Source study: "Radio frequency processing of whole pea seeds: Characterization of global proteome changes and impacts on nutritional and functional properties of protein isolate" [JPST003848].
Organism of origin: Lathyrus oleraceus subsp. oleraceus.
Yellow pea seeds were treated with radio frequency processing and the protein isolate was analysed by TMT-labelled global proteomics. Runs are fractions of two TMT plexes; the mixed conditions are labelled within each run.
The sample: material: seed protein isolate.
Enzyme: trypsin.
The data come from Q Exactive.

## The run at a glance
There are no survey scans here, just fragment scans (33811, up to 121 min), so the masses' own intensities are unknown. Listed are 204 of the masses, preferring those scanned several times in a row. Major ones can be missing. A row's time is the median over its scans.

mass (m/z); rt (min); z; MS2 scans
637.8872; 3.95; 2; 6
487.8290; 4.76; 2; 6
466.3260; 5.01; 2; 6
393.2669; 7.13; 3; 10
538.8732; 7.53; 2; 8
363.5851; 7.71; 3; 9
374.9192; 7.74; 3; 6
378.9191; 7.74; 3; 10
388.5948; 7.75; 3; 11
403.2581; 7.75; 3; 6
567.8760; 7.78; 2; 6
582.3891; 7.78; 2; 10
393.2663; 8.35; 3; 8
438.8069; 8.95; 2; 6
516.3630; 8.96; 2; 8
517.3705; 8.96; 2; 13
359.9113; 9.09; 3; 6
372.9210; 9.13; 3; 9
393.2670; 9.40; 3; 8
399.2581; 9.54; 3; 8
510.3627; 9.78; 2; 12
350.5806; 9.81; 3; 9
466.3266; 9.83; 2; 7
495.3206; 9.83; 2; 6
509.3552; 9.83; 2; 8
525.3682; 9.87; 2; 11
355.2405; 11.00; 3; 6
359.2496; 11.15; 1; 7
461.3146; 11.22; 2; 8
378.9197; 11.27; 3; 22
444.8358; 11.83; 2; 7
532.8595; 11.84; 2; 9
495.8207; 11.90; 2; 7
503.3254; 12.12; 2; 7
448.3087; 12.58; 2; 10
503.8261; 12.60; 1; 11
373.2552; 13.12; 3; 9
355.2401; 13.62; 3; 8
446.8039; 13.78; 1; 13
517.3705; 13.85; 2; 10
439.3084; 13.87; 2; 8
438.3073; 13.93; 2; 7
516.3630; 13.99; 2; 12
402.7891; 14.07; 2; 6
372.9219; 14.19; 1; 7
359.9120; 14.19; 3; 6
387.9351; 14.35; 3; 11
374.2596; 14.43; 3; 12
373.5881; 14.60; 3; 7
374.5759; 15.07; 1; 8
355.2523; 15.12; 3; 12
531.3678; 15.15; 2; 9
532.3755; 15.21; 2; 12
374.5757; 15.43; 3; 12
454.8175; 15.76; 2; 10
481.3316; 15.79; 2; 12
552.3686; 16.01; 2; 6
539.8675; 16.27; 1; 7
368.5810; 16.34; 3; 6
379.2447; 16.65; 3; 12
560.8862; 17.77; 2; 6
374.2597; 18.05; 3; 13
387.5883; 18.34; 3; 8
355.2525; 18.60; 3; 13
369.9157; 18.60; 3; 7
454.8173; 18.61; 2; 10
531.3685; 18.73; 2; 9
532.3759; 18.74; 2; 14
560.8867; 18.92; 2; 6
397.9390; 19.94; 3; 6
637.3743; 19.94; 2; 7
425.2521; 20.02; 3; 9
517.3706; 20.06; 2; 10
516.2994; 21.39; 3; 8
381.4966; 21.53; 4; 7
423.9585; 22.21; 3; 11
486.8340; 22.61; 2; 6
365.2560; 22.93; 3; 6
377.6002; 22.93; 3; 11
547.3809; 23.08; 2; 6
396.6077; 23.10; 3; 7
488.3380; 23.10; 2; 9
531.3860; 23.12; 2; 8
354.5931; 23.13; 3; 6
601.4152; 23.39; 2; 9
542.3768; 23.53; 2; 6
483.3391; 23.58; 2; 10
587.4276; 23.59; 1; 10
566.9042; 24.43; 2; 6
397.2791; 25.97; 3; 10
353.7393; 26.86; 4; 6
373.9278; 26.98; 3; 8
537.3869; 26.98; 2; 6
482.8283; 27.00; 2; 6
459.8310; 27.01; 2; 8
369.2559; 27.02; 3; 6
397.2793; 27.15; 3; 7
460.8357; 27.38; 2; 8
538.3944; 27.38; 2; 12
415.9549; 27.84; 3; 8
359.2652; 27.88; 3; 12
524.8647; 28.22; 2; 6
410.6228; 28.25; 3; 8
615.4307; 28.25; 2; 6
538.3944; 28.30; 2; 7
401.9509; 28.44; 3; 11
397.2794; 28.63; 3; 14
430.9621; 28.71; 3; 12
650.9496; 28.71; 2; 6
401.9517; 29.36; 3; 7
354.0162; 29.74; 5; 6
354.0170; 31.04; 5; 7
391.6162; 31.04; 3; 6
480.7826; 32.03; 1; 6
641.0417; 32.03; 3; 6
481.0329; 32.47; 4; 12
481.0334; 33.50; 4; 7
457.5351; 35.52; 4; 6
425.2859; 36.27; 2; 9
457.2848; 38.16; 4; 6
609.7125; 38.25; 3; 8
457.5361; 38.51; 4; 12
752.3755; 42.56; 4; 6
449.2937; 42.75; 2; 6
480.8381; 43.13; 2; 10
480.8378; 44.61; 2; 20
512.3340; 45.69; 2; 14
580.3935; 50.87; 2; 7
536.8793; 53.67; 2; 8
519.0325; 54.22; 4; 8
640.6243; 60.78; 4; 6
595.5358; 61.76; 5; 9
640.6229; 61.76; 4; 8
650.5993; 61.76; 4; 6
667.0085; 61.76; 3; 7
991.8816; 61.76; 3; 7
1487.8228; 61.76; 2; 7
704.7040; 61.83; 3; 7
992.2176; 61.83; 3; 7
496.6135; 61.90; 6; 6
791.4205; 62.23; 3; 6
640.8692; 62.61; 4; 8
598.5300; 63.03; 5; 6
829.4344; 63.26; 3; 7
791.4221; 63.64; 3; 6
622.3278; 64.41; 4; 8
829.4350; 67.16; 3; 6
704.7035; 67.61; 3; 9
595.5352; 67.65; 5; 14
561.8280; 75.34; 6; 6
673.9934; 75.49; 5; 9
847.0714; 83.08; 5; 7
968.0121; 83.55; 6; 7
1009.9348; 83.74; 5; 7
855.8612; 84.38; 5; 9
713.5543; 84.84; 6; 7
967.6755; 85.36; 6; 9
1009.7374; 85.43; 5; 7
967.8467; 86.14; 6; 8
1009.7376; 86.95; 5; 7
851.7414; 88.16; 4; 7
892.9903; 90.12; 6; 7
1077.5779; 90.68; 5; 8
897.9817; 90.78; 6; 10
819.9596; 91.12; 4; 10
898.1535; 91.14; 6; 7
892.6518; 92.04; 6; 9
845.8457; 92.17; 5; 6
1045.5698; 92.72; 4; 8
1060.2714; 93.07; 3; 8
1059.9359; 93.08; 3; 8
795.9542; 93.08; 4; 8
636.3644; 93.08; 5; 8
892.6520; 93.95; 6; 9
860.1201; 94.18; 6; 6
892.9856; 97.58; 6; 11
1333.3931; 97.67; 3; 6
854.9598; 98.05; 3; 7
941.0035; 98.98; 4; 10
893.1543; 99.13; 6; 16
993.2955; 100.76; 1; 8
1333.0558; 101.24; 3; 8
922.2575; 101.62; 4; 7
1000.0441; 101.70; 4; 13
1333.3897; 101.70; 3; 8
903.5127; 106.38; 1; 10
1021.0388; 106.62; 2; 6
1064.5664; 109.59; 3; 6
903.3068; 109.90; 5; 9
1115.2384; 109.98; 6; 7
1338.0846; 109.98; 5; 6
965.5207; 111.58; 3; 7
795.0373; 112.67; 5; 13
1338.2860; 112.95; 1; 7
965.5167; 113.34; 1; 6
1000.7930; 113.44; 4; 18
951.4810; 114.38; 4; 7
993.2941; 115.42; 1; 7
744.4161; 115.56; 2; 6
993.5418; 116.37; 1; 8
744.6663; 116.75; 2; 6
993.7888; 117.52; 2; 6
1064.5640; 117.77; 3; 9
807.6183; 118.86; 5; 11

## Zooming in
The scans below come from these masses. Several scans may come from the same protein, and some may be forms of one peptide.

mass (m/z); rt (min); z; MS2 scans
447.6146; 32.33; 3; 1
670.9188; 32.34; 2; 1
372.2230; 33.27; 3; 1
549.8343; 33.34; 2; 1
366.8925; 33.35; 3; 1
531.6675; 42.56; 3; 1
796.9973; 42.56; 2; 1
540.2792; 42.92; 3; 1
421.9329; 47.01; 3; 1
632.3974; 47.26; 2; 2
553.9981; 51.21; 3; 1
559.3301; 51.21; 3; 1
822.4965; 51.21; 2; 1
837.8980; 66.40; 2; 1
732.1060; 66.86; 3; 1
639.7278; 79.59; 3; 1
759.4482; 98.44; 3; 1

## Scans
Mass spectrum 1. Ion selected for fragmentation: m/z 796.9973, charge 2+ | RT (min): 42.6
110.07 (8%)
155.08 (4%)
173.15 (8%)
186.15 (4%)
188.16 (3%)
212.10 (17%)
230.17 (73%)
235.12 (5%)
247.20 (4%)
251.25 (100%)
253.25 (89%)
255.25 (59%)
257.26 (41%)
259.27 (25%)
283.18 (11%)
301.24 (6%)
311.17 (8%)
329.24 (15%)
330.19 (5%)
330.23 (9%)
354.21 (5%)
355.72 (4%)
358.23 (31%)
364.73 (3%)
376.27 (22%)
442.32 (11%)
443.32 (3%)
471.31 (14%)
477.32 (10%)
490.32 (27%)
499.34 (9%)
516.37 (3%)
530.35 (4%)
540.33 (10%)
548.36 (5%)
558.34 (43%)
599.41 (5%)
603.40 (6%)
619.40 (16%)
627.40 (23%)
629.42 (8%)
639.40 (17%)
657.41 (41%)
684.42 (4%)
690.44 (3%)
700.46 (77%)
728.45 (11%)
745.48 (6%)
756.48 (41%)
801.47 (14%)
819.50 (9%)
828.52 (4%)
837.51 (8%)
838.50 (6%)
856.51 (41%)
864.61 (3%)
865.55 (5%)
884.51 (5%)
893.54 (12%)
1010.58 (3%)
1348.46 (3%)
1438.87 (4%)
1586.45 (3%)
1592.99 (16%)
Peaks accounted for:
m/z 110.07: Imm-H
m/z 230.17: cleaved tag
m/z 330.23: a1+
m/z 358.23: b1+
m/z 376.27: y1+
m/z 443.32: a2+
m/z 471.31: b2+
m/z 490.32: y2+
m/z 530.35: a3+
m/z 540.33: b3-H2O+
m/z 558.34: b3+
m/z 603.40: y3+
m/z 629.42: a4+
m/z 639.40: b4-H2O+
m/z 657.41: b4+
m/z 700.46: y4+
m/z 756.48: b5+
m/z 837.51: y5+
m/z 865.55: a6+
m/z 893.54: b6+
m/z 1592.99: parent+
Leading candidate: [+229.1629]-QLSVVHPINK[+229.1629], almost certain

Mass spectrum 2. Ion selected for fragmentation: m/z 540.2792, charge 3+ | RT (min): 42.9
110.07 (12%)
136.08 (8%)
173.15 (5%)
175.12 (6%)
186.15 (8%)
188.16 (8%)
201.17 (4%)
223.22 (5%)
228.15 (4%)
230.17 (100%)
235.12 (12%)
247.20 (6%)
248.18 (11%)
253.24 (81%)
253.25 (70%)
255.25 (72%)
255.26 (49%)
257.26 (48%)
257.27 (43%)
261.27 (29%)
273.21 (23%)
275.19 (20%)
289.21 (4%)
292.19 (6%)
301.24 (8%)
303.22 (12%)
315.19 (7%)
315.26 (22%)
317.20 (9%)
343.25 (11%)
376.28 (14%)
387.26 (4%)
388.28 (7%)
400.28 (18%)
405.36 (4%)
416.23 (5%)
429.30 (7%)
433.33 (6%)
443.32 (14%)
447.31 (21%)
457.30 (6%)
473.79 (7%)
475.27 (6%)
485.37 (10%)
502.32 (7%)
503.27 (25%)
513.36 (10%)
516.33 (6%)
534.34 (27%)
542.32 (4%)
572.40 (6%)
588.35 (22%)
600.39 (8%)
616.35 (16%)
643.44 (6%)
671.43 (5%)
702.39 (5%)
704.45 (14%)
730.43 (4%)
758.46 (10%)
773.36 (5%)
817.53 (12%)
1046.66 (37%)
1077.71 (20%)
Peaks accounted for: none
Leading candidate: not identified

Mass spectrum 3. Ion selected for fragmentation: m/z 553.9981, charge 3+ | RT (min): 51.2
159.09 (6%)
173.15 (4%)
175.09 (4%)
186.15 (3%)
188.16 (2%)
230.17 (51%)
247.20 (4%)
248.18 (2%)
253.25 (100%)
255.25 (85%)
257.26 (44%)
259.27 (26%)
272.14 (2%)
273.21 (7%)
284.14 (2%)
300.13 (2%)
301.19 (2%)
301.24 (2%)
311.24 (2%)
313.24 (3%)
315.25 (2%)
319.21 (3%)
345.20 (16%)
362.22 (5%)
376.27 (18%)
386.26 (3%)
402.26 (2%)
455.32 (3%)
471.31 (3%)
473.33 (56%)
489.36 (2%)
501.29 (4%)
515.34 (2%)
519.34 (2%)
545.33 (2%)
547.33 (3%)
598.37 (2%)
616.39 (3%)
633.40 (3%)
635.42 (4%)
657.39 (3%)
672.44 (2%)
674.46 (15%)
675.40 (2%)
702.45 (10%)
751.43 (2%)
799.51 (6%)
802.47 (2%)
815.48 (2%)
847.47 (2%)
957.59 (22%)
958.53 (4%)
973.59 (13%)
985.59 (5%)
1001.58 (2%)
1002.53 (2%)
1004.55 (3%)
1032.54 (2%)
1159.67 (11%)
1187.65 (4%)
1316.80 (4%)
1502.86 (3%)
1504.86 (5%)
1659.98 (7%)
Peaks accounted for:
m/z 159.09: Imm-W
m/z 230.17: cleaved tag
m/z 345.20: b1+
m/z 376.27: y1+
m/z 455.32: y2-H2O+
m/z 473.33: y2+
m/z 657.39: y3-H2O+
m/z 674.46: a2+
m/z 675.40: y3+
m/z 702.45: b2+
m/z 799.51: b3+
m/z 957.59: a4+
m/z 958.53: y5+
m/z 985.59: b4+
m/z 1159.67: a5+
m/z 1187.65: b5+
m/z 1659.98: parent+
Leading candidate: [+229.1629]-DK[+229.1629]PWW[+15.9949]PK[+229.1629], more likely than not

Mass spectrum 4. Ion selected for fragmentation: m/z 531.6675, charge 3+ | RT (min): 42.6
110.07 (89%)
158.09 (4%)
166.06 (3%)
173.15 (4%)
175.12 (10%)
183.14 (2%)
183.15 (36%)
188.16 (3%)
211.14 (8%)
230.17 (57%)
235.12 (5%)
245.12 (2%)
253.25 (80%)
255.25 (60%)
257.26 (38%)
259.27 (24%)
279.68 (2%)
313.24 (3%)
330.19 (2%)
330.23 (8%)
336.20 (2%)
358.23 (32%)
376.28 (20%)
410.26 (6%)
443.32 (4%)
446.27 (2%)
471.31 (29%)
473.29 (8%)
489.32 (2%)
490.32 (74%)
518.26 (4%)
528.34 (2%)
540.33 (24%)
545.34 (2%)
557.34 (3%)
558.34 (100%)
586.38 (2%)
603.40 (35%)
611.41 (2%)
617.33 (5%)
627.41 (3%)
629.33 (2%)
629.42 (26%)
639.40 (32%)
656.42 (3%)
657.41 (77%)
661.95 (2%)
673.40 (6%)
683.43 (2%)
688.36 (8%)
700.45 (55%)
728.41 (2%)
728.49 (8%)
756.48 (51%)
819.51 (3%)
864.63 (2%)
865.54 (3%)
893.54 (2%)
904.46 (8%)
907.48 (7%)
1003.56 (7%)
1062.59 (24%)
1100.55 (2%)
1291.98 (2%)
The same neutral mass as scan 1, in a different charge state and at about the same time. The peaks in common include that scan's b3+, b4+, b5+, b6+, y1+, y2+, y3+ and y4+.
Peaks accounted for:
m/z 110.07: Imm-H
m/z 183.15: int(PI-CO)
m/z 211.14: int(PI)
m/z 230.17: cleaved tag
m/z 235.12: int(HP)
m/z 330.23: a1+
m/z 336.20: int(VVH)
m/z 358.23: b1+
m/z 376.28: y1+
m/z 443.32: a2+
m/z 471.31: b2+
m/z 473.29: y2-NH3+
m/z 490.32: y2+
m/z 540.33: b3-H2O+
m/z 558.34: b3+
m/z 586.38: y3-NH3+
m/z 603.40: y3+
m/z 629.42: a4+
m/z 639.40: b4-H2O+
m/z 657.41: b4+
m/z 683.43: y4-NH3+
m/z 700.45: y4+
m/z 728.49: a5+
m/z 756.48: b5+
m/z 865.54: a6+
m/z 893.54: b6+
Leading candidate: [+229.1629]-QLSVVHPINK[+229.1629], almost certain

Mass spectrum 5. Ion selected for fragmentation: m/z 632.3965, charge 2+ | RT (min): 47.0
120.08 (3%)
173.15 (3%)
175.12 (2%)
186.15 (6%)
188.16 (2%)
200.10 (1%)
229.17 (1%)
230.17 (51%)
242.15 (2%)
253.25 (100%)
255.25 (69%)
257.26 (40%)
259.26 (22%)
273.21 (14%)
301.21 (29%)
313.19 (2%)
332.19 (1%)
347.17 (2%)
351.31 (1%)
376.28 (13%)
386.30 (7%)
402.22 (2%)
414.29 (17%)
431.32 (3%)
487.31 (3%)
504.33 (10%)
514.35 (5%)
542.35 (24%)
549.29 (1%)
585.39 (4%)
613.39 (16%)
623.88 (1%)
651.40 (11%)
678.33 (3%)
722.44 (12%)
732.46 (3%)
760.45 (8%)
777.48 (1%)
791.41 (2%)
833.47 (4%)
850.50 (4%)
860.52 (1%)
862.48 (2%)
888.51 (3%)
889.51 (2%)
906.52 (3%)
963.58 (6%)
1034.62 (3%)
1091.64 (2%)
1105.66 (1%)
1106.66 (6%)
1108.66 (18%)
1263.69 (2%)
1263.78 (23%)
Peaks accounted for:
m/z 120.08: Imm-F
m/z 230.17: cleaved tag
m/z 273.21: a1+
m/z 301.21: b1+
m/z 313.19: int(LQA)
m/z 347.17: int(QAF)
m/z 376.28: y1+
m/z 386.30: a2+
m/z 414.29: b2+
m/z 487.31: y2-NH3+
m/z 504.33: y2+
m/z 514.35: a3+
m/z 542.35: b3+
m/z 585.39: a4+
m/z 613.39: b4+
m/z 623.88: parent-NH3++
m/z 651.40: y3+
m/z 722.44: y4+
m/z 732.46: a5+
m/z 760.45: b5+
m/z 833.47: y5-NH3+
m/z 850.50: y5+
m/z 860.52: a6+
m/z 888.51: b6+
m/z 963.58: y6+
m/z 1263.78: parent+
Leading candidate: [+229.1629]-ALQAFQK[+229.1629], almost certain

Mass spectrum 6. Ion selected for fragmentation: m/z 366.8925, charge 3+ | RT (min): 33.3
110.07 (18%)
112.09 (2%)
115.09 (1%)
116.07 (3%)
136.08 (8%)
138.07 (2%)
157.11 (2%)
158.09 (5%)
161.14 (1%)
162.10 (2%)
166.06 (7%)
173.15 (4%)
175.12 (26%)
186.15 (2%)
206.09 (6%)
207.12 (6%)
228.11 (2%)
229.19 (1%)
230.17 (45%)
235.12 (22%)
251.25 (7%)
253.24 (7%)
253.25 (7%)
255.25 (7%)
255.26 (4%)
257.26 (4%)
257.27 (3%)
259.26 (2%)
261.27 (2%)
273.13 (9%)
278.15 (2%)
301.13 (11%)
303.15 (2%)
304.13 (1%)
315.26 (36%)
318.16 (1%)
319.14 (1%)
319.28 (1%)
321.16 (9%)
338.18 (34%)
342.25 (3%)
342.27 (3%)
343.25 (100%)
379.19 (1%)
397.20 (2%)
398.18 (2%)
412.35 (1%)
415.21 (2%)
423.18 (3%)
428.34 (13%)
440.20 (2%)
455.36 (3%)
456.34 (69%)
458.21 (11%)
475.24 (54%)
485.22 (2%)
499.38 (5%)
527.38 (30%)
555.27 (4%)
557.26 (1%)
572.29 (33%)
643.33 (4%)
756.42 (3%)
Peaks accounted for:
m/z 110.07: Imm-H
m/z 112.09: Imm-R-NH3
m/z 136.08: Imm-Y
m/z 157.11: y1-H2O+
m/z 158.09: y1-NH3+
m/z 175.12: y1+
m/z 207.12: int(PH-CO)
m/z 230.17: cleaved tag
m/z 235.12: int(PH)
m/z 273.13: int(HY-CO)
m/z 301.13: int(HY)
m/z 315.26: a1+
m/z 321.16: y2-NH3+
m/z 338.18: y2+
m/z 343.25: b1+
m/z 398.18: int(PHY)
m/z 428.34: a2+
m/z 456.34: b2+
m/z 458.21: y3-NH3+
m/z 475.24: y3+
m/z 499.38: a3+
m/z 527.38: b3+
m/z 555.27: y4-NH3+
m/z 572.29: y4+
m/z 643.33: y5+
m/z 756.42: y6+
Leading candidate: [+229.1629]-LLAPHYR, almost certain

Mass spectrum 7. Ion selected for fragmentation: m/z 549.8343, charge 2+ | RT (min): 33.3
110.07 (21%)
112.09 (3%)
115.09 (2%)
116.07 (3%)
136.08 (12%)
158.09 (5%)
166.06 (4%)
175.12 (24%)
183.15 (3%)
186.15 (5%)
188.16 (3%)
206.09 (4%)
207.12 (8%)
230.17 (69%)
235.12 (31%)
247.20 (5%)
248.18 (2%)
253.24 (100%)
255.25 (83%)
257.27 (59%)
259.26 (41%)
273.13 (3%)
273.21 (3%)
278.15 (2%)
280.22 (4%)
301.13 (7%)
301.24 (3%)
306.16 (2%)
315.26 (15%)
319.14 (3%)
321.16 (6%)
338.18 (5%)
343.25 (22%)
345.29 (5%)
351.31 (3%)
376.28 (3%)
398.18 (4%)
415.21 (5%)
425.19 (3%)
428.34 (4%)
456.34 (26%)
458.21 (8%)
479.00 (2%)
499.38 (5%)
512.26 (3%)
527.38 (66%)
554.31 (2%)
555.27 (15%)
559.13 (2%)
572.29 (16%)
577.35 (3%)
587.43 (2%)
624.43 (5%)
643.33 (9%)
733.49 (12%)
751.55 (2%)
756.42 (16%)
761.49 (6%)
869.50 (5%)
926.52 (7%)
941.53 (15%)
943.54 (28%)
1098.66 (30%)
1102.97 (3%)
The same neutral mass as scan 6, at another charge and at about the same time. Recurring here: that scan's b1+, b2+, b3+, y1+, y2+, y4+, y5+ and y6+.
Peaks accounted for:
m/z 110.07: Imm-H
m/z 112.09: Imm-R-NH3
m/z 136.08: Imm-Y
m/z 158.09: y1-NH3+
m/z 175.12: y1+
m/z 230.17: cleaved tag
m/z 306.16: int(APH)
m/z 315.26: a1+
m/z 321.16: y2-NH3+
m/z 338.18: y2+
m/z 343.25: b1+
m/z 398.18: int(PHY)
m/z 428.34: a2+
m/z 456.34: b2+
m/z 458.21: y3-NH3+
m/z 499.38: a3+
m/z 527.38: b3+
m/z 555.27: y4-NH3+
m/z 572.29: y4+
m/z 624.43: b4+
m/z 643.33: y5+
m/z 733.49: a5+
m/z 756.42: y6+
m/z 761.49: b5+
m/z 1098.66: parent+
Leading candidate: [+229.1629]-LLAPHYR, almost certain

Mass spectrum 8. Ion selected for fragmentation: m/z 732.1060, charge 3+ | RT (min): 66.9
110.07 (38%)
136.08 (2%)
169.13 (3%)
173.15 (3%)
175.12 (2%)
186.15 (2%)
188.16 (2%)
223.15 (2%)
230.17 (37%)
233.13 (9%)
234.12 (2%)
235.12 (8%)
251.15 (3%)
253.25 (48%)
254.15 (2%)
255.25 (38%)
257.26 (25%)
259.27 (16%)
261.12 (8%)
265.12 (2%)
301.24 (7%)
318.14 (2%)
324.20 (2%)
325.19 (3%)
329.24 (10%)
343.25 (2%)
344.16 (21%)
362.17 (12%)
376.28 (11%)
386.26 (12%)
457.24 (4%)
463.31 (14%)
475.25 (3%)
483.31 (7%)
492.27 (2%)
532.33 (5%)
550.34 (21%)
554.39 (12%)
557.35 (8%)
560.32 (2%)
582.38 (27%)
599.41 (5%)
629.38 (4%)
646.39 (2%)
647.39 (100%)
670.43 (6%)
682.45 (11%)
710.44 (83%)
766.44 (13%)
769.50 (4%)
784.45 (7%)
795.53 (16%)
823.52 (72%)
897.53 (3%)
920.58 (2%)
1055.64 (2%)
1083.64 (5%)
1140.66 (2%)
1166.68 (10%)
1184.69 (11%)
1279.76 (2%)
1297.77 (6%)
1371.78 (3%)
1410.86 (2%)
Peaks accounted for:
m/z 110.07: Imm-H
m/z 136.08: Imm-Y
m/z 223.15: y2-H2O++
m/z 230.17: cleaved tag
m/z 233.13: int(PY-CO)
m/z 235.12: int(HP)
m/z 251.15: int(LH)
m/z 254.15: int(GPV)
m/z 261.12: int(PY)
m/z 265.12: int(YT)
m/z 301.24: a1+
m/z 324.20: y4++
m/z 325.19: int(PVQ)
m/z 329.24: b1+
m/z 344.16: int(PYT-H2O)
m/z 362.17: int(PYT)
m/z 376.28: y1+
m/z 386.26: b2+
m/z 463.31: y2+
m/z 475.25: int(LPYT)
m/z 483.31: b3+
m/z 532.33: y3-H2O+
m/z 550.34: y3+
m/z 554.39: a4+
m/z 582.38: b4+
m/z 629.38: y4-H2O+
m/z 647.39: y4+
m/z 682.45: a5+
m/z 710.44: b5+
m/z 766.44: y5-H2O+
m/z 784.45: y5+
m/z 795.53: a6+
m/z 823.52: b6+
m/z 897.53: y6+
m/z 920.58: b7+
m/z 1055.64: a8+
m/z 1083.64: b8+
m/z 1166.68: b9-H2O+
m/z 1184.69: b9+
m/z 1279.76: b10-H2O+
m/z 1297.77: b10+
m/z 1371.78: y10+
m/z 1410.86: b11+
Leading candidate: [+229.1629]-VGPVQLPYTLLHPSSK[+229.1629], almost certain

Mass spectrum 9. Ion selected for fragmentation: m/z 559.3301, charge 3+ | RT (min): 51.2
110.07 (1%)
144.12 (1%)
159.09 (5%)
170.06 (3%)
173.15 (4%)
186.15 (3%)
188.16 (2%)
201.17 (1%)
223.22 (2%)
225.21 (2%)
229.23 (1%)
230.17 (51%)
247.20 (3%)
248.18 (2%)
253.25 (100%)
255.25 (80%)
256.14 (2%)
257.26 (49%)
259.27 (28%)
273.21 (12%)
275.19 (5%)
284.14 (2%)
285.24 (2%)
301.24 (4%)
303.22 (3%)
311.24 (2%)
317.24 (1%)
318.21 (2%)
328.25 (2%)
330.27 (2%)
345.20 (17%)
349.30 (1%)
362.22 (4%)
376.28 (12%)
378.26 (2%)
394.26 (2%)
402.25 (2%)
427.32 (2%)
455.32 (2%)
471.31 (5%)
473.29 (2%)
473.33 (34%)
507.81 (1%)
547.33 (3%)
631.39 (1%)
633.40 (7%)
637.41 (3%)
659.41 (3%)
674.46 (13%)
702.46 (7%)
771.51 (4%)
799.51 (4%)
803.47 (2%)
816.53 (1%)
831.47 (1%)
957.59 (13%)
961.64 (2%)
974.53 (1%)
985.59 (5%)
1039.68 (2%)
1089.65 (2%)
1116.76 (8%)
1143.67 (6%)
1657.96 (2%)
Peaks accounted for:
m/z 159.09: Imm-W
m/z 230.17: cleaved tag
m/z 345.20: b1+
m/z 376.28: y1+
m/z 455.32: y2-H2O+
m/z 473.33: y2+
m/z 659.41: y3+
m/z 674.46: a2+
m/z 702.46: b2+
m/z 771.51: a3+
m/z 799.51: b3+
m/z 974.53: y5+
Leading candidate: [+229.1629]-DK[+229.1629]PW[+31.9898]WPK[+229.1629], about even or [+229.1629]-DK[+229.1629]PWW[+31.9898]PK[+229.1629], about even

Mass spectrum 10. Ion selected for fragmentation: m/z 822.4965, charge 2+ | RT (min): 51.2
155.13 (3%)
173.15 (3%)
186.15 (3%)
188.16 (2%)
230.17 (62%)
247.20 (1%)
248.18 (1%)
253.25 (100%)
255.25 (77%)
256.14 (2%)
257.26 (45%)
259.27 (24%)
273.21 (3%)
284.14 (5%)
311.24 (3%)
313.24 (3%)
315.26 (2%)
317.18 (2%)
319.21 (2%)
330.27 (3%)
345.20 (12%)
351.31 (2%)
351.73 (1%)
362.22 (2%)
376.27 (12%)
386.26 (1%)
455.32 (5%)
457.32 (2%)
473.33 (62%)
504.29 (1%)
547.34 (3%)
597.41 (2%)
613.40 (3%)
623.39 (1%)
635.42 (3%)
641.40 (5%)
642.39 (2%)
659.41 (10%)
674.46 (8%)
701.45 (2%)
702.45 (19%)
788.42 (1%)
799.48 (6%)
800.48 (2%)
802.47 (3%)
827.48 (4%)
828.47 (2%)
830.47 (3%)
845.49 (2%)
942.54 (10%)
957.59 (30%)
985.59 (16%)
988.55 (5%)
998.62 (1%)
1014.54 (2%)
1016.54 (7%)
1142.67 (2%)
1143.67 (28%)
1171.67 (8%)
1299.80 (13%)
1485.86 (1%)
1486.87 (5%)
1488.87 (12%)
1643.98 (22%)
Peaks accounted for:
m/z 230.17: cleaved tag
m/z 345.20: b1+
m/z 376.27: y1+
m/z 455.32: y2-H2O+
m/z 473.33: y2+
m/z 641.40: y3-H2O+
m/z 642.39: y3-NH3+
m/z 659.41: y3+
m/z 674.46: a2+
m/z 702.45: b2+
m/z 827.48: y4-H2O+
m/z 828.47: y4-NH3+
m/z 845.49: y4+
m/z 942.54: y5+
m/z 957.59: a4+
m/z 985.59: b4+
m/z 1143.67: a5+
m/z 1171.67: b5+
m/z 1299.80: y6+
m/z 1643.98: parent+
Leading candidate: [+229.1629]-DK[+229.1629]PWWPK[+229.1629], almost certain

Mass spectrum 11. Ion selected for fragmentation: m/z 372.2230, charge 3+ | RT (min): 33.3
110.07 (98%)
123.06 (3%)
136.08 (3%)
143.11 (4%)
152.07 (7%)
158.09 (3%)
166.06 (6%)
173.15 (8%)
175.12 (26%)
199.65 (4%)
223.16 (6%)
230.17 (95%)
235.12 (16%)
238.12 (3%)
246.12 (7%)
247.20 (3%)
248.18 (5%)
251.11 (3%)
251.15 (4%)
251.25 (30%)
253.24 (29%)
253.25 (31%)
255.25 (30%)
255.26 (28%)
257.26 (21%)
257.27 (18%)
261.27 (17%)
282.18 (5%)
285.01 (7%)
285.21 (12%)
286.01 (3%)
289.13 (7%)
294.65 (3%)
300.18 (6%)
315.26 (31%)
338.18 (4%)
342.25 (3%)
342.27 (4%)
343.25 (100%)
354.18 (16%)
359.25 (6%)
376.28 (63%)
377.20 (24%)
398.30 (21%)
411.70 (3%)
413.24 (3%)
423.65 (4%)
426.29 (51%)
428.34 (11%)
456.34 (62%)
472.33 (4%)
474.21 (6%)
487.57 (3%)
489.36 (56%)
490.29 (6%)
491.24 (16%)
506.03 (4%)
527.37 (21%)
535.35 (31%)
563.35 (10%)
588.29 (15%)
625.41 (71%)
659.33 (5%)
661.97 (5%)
Compared with scan 6, this peptide measures about 15.99 Da heavier. Shared peaks include scan 6's b1+, b2+, b3+, y1+ and y2+. Moved by the same mass: scan 6's y3+ to 491.24, y4+ to 588.29, y5+ to 659.33.
Peaks accounted for:
m/z 110.07: Imm-H
m/z 136.08: Imm-Y
m/z 158.09: y1-NH3+
m/z 175.12: y1+
m/z 230.17: cleaved tag
m/z 246.12: y3++
m/z 294.65: y4++
m/z 315.26: a1+
m/z 338.18: y2+
m/z 343.25: b1+
m/z 428.34: a2+
m/z 456.34: b2+
m/z 474.21: y3-NH3+
m/z 491.24: y3+
m/z 527.37: b3+
m/z 588.29: y4+
m/z 659.33: y5+
Leading candidate: [+229.1629]-LLAPH[+15.9949]YR, more likely than not

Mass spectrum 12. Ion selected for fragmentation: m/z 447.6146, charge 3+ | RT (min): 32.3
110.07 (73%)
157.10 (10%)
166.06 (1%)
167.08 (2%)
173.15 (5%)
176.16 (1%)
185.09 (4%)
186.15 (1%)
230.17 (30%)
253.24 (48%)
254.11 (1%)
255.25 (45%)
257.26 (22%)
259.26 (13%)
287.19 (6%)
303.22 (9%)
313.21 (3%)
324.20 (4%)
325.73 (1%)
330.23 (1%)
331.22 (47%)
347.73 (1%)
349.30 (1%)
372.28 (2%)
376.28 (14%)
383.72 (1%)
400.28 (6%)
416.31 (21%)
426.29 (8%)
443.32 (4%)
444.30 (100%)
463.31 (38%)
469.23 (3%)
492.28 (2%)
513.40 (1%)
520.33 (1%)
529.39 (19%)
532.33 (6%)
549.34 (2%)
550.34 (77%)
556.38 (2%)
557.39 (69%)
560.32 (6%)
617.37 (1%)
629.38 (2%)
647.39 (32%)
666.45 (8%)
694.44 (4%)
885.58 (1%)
Compared with scan 8, this peptide measures about 853.47 Da lighter. The peaks in common include that scan's y1+, y2+, y3+, y4+ and y4++. Moved by the same mass: that scan's b9+ to 331.22 (b1+ here), b10+ to 444.30 (b2+ here), b11+ to 557.39 (b3+ here).
Peaks accounted for:
m/z 110.07: Imm-H
m/z 157.10: int(PS-CO)
m/z 167.08: int(PS-H2O)
m/z 185.09: int(PS)
m/z 230.17: cleaved tag
m/z 303.22: a1+
m/z 324.20: y4++
m/z 331.22: b1+
m/z 347.73: b4++
m/z 376.28: y1+
m/z 383.72: y5-H2O++
m/z 416.31: a2+
m/z 426.29: b2-H2O+
m/z 444.30: b2+
m/z 463.31: y2+
m/z 529.39: a3+
m/z 532.33: y3-H2O+
m/z 550.34: y3+
m/z 557.39: b3+
m/z 629.38: y4-H2O+
m/z 647.39: y4+
m/z 666.45: a4+
m/z 694.44: b4+
Leading candidate: [+229.1629]-TLLHPSSK[+229.1629], almost certain

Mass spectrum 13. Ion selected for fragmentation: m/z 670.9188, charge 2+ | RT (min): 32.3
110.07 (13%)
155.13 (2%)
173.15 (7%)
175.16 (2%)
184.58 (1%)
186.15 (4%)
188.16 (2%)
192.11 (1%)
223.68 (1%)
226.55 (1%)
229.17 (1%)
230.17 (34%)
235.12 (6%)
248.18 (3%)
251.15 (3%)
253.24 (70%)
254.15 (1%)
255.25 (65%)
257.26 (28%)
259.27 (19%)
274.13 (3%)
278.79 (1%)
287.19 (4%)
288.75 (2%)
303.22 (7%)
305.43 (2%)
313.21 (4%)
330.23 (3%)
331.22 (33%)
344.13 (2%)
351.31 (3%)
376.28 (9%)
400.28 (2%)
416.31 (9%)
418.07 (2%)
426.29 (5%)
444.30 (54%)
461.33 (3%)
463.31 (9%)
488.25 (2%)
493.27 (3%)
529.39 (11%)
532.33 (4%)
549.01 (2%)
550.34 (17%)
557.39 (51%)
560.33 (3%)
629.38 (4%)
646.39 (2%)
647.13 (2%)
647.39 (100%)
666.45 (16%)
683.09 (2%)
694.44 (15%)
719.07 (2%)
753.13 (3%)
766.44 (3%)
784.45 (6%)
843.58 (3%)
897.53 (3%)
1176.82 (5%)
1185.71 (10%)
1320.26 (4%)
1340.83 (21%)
Same neutral mass as scan 12, at another charge and at about the same time. Recurring here: scan 12's b1+, b2+, b3+, b4+, y1+, y2+, y3+ and y4+.
Peaks accounted for:
m/z 110.07: Imm-H
m/z 230.17: cleaved tag
m/z 235.12: int(HP)
m/z 251.15: int(LH)
m/z 303.22: a1+
m/z 331.22: b1+
m/z 376.28: y1+
m/z 416.31: a2+
m/z 426.29: b2-H2O+
m/z 444.30: b2+
m/z 463.31: y2+
m/z 529.39: a3+
m/z 532.33: y3-H2O+
m/z 550.34: y3+
m/z 557.39: b3+
m/z 629.38: y4-H2O+
m/z 647.39: y4+
m/z 666.45: a4+
m/z 694.44: b4+
m/z 766.44: y5-H2O+
m/z 784.45: y5+
m/z 897.53: y6+
m/z 1340.83: parent+
Leading candidate: [+229.1629]-TLLHPSSK[+229.1629], almost certain

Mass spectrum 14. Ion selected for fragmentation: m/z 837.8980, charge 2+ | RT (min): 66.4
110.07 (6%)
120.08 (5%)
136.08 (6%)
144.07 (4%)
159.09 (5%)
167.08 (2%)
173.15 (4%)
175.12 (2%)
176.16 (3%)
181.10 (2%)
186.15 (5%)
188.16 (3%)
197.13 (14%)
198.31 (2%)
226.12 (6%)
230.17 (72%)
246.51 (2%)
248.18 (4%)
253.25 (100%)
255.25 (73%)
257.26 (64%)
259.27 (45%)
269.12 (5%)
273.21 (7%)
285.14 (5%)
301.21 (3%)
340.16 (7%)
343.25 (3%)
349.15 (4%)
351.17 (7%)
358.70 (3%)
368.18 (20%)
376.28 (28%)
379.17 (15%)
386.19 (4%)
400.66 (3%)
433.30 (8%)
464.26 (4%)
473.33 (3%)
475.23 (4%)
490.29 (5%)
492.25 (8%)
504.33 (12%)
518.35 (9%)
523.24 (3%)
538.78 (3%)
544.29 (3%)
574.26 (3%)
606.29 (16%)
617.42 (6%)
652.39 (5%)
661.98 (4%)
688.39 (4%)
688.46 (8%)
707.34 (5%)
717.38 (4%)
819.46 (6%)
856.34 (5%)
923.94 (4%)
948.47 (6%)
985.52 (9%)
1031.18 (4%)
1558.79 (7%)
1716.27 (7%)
Peaks accounted for:
m/z 159.09: Imm-W
m/z 230.17: cleaved tag
m/z 351.17: a1+
m/z 376.28: y1+
m/z 379.17: b1+
m/z 433.30: y2+
m/z 464.26: a2+
m/z 492.25: b2+
m/z 504.33: y3+
m/z 606.29: b3+
m/z 707.34: b4+
m/z 819.46: y5+
m/z 856.34: b5+
Leading candidate: [+229.1629]-C[+45.9877]LNTC[+45.9877]WEAGK[+229.1629], highly likely

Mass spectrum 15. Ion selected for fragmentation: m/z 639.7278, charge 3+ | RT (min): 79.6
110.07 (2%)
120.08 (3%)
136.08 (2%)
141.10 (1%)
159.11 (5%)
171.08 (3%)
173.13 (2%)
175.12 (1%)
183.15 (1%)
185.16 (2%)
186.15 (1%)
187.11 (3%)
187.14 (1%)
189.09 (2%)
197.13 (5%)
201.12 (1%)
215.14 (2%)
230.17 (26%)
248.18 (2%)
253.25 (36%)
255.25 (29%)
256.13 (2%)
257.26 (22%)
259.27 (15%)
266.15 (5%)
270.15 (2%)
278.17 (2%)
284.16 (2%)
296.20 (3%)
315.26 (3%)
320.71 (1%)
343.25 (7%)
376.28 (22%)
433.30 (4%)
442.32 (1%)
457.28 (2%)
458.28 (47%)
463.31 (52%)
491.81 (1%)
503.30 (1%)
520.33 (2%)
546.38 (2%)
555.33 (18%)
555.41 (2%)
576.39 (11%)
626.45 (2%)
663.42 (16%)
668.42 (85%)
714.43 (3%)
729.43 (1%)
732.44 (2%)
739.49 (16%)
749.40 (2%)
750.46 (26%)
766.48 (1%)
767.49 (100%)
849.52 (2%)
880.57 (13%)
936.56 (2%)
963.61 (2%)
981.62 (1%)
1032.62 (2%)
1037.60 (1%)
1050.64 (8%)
Peaks accounted for:
m/z 159.11: int(SV-CO)
m/z 171.08: int(TS-H2O)
m/z 173.13: int(SL-CO)
m/z 187.11: int(SV)
m/z 187.14: int(IT-CO)
m/z 189.09: int(TS)
m/z 197.13: int(IT-H2O)
m/z 201.12: int(SL)
m/z 215.14: int(IT)
m/z 230.17: cleaved tag
m/z 315.26: a1+
m/z 343.25: b1+
m/z 376.28: y1+
m/z 458.28: b2+
m/z 463.31: y2+
m/z 555.33: b3+
m/z 576.39: y3+
m/z 663.42: y4+
m/z 668.42: b4+
m/z 732.44: y5-H2O+
m/z 739.49: a5+
m/z 750.46: y5+
m/z 767.49: b5+
m/z 849.52: y6+
m/z 880.57: b6+
m/z 936.56: y7+
m/z 963.61: b7-H2O+
m/z 981.62: b7+
m/z 1037.60: y8+
m/z 1050.64: b8-H2O+
Leading candidate: [+229.1629]-LDPLVITSVSSLSK[+229.1629], almost certain

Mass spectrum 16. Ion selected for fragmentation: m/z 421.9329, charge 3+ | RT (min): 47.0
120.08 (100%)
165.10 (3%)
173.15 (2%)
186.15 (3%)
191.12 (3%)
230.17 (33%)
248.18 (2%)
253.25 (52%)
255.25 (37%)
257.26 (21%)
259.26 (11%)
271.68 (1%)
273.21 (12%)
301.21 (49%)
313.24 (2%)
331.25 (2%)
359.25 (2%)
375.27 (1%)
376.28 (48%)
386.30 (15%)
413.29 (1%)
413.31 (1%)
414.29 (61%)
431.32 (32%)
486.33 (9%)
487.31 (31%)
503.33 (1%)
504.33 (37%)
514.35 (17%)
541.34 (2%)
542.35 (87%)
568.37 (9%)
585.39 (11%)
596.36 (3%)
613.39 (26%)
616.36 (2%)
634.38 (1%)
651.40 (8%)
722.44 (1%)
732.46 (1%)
Same neutral mass as scan 5, at another charge and at about the same time. Shared peaks include that scan's b1+, b2+, b3+, b4+, y1+, y2+, y3+ and y4+.
Peaks accounted for:
m/z 120.08: Imm-F
m/z 230.17: cleaved tag
m/z 273.21: a1+
m/z 301.21: b1+
m/z 359.25: y1-NH3+
m/z 376.28: y1+
m/z 386.30: a2+
m/z 414.29: b2+
m/z 486.33: y2-H2O+
m/z 487.31: y2-NH3+
m/z 504.33: y2+
m/z 514.35: a3+
m/z 542.35: b3+
m/z 585.39: a4+
m/z 596.36: b4-NH3+
m/z 613.39: b4+
m/z 634.38: y3-NH3+
m/z 651.40: y3+
m/z 722.44: y4+
Leading candidate: [+229.1629]-ALQAFQK[+229.1629], almost certain

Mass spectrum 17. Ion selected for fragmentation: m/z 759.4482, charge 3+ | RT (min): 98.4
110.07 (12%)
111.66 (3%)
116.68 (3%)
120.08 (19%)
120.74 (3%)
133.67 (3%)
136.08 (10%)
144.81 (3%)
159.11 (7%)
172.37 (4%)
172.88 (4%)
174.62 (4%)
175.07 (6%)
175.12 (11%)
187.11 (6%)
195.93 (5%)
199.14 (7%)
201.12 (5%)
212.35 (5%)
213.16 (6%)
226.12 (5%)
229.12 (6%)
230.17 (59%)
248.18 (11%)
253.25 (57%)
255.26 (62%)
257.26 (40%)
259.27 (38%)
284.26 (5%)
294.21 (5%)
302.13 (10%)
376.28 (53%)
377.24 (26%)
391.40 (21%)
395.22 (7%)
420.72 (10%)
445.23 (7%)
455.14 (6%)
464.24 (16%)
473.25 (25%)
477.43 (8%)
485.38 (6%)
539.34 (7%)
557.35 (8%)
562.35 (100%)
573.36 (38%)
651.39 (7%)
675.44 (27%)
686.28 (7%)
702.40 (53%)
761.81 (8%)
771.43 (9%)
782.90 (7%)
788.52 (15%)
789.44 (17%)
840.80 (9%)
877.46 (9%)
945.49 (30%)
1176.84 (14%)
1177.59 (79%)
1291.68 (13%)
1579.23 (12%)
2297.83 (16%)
Peaks accounted for:
m/z 120.08: Imm-F
m/z 159.11: int(SV-CO)
m/z 175.07: int(SS)
m/z 187.11: int(SV)
m/z 199.14: int(VV)
m/z 201.12: int(VE-CO)
m/z 213.16: int(LV)
m/z 229.12: int(VE)
m/z 230.17: cleaved tag
m/z 302.13: int(SVD)
m/z 376.28: y1+
m/z 377.24: b1+
m/z 562.35: y2+
m/z 573.36: b3+
m/z 675.44: y3+
m/z 702.40: b4+
m/z 771.43: b5-H2O+
m/z 788.52: y4+
m/z 789.44: b5+
m/z 945.49: b7-H2O+
m/z 1177.59: b9+
Leading candidate: [+229.1629]-FPVESSSVDLVVLIWK[+229.1629], almost certain

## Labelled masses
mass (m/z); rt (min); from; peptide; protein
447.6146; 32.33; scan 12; [+229.1629]-TLLHPSSK[+229.1629]; LOX1.2
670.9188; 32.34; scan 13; [+229.1629]-TLLHPSSK[+229.1629]; LOX1.2
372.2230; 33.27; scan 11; [+229.1629]-LLAPH[+15.9949]YR (uncertain); LOX1.2, if the peptide is right
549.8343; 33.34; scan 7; [+229.1629]-LLAPHYR; LOX1.2
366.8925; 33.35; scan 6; [+229.1629]-LLAPHYR; LOX1.2
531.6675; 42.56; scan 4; [+229.1629]-QLSVVHPINK[+229.1629]; LOX1.2
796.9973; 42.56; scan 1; [+229.1629]-QLSVVHPINK[+229.1629]; LOX1.2
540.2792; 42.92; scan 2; unknown; -
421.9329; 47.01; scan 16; [+229.1629]-ALQAFQK[+229.1629]; LOX1.2
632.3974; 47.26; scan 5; [+229.1629]-ALQAFQK[+229.1629]; LOX1.2
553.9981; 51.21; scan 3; [+229.1629]-DK[+229.1629]PWW[+15.9949]PK[+229.1629] (uncertain); LOX1.2, if the peptide is right
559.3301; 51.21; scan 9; [+229.1629]-DK[+229.1629]PW[+31.9898]WPK[+229.1629] (site uncertain); LOX1.2
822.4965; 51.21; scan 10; [+229.1629]-DK[+229.1629]PWWPK[+229.1629]; LOX1.2
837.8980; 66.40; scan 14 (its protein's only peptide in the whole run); [+229.1629]-C[+45.9877]LNTC[+45.9877]WEAGK[+229.1629]; Glucosidase 2 subunit beta (A0A9D4VNM4) (rests on one peptide)
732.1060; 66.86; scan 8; [+229.1629]-VGPVQLPYTLLHPSSK[+229.1629]; LOX1.2
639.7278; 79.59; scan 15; [+229.1629]-LDPLVITSVSSLSK[+229.1629]; Anamorsin homolog (A0A9D4ZWA8)
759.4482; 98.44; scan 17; [+229.1629]-FPVESSSVDLVVLIWK[+229.1629]; Anamorsin homolog (A0A9D4ZWA8)

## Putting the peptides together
- Scans 1, 4, 5, 6, 7, 8, 9, 10, 12, 13 and 16: 6 peptides of Seed linoleate 9S-lipoxygenase-2 (LOX1.2, P14856). These scans cover residues 542-558, 688-694, 804-810 and 835-850 of its 864 residues. Scans 3 and 11 may belong here too.
- Scans 15 and 17: 2 peptides of Anamorsin homolog (KIW84_073998, A0A9D4ZWA8). These scans cover residues 38-67 of its 264 residues.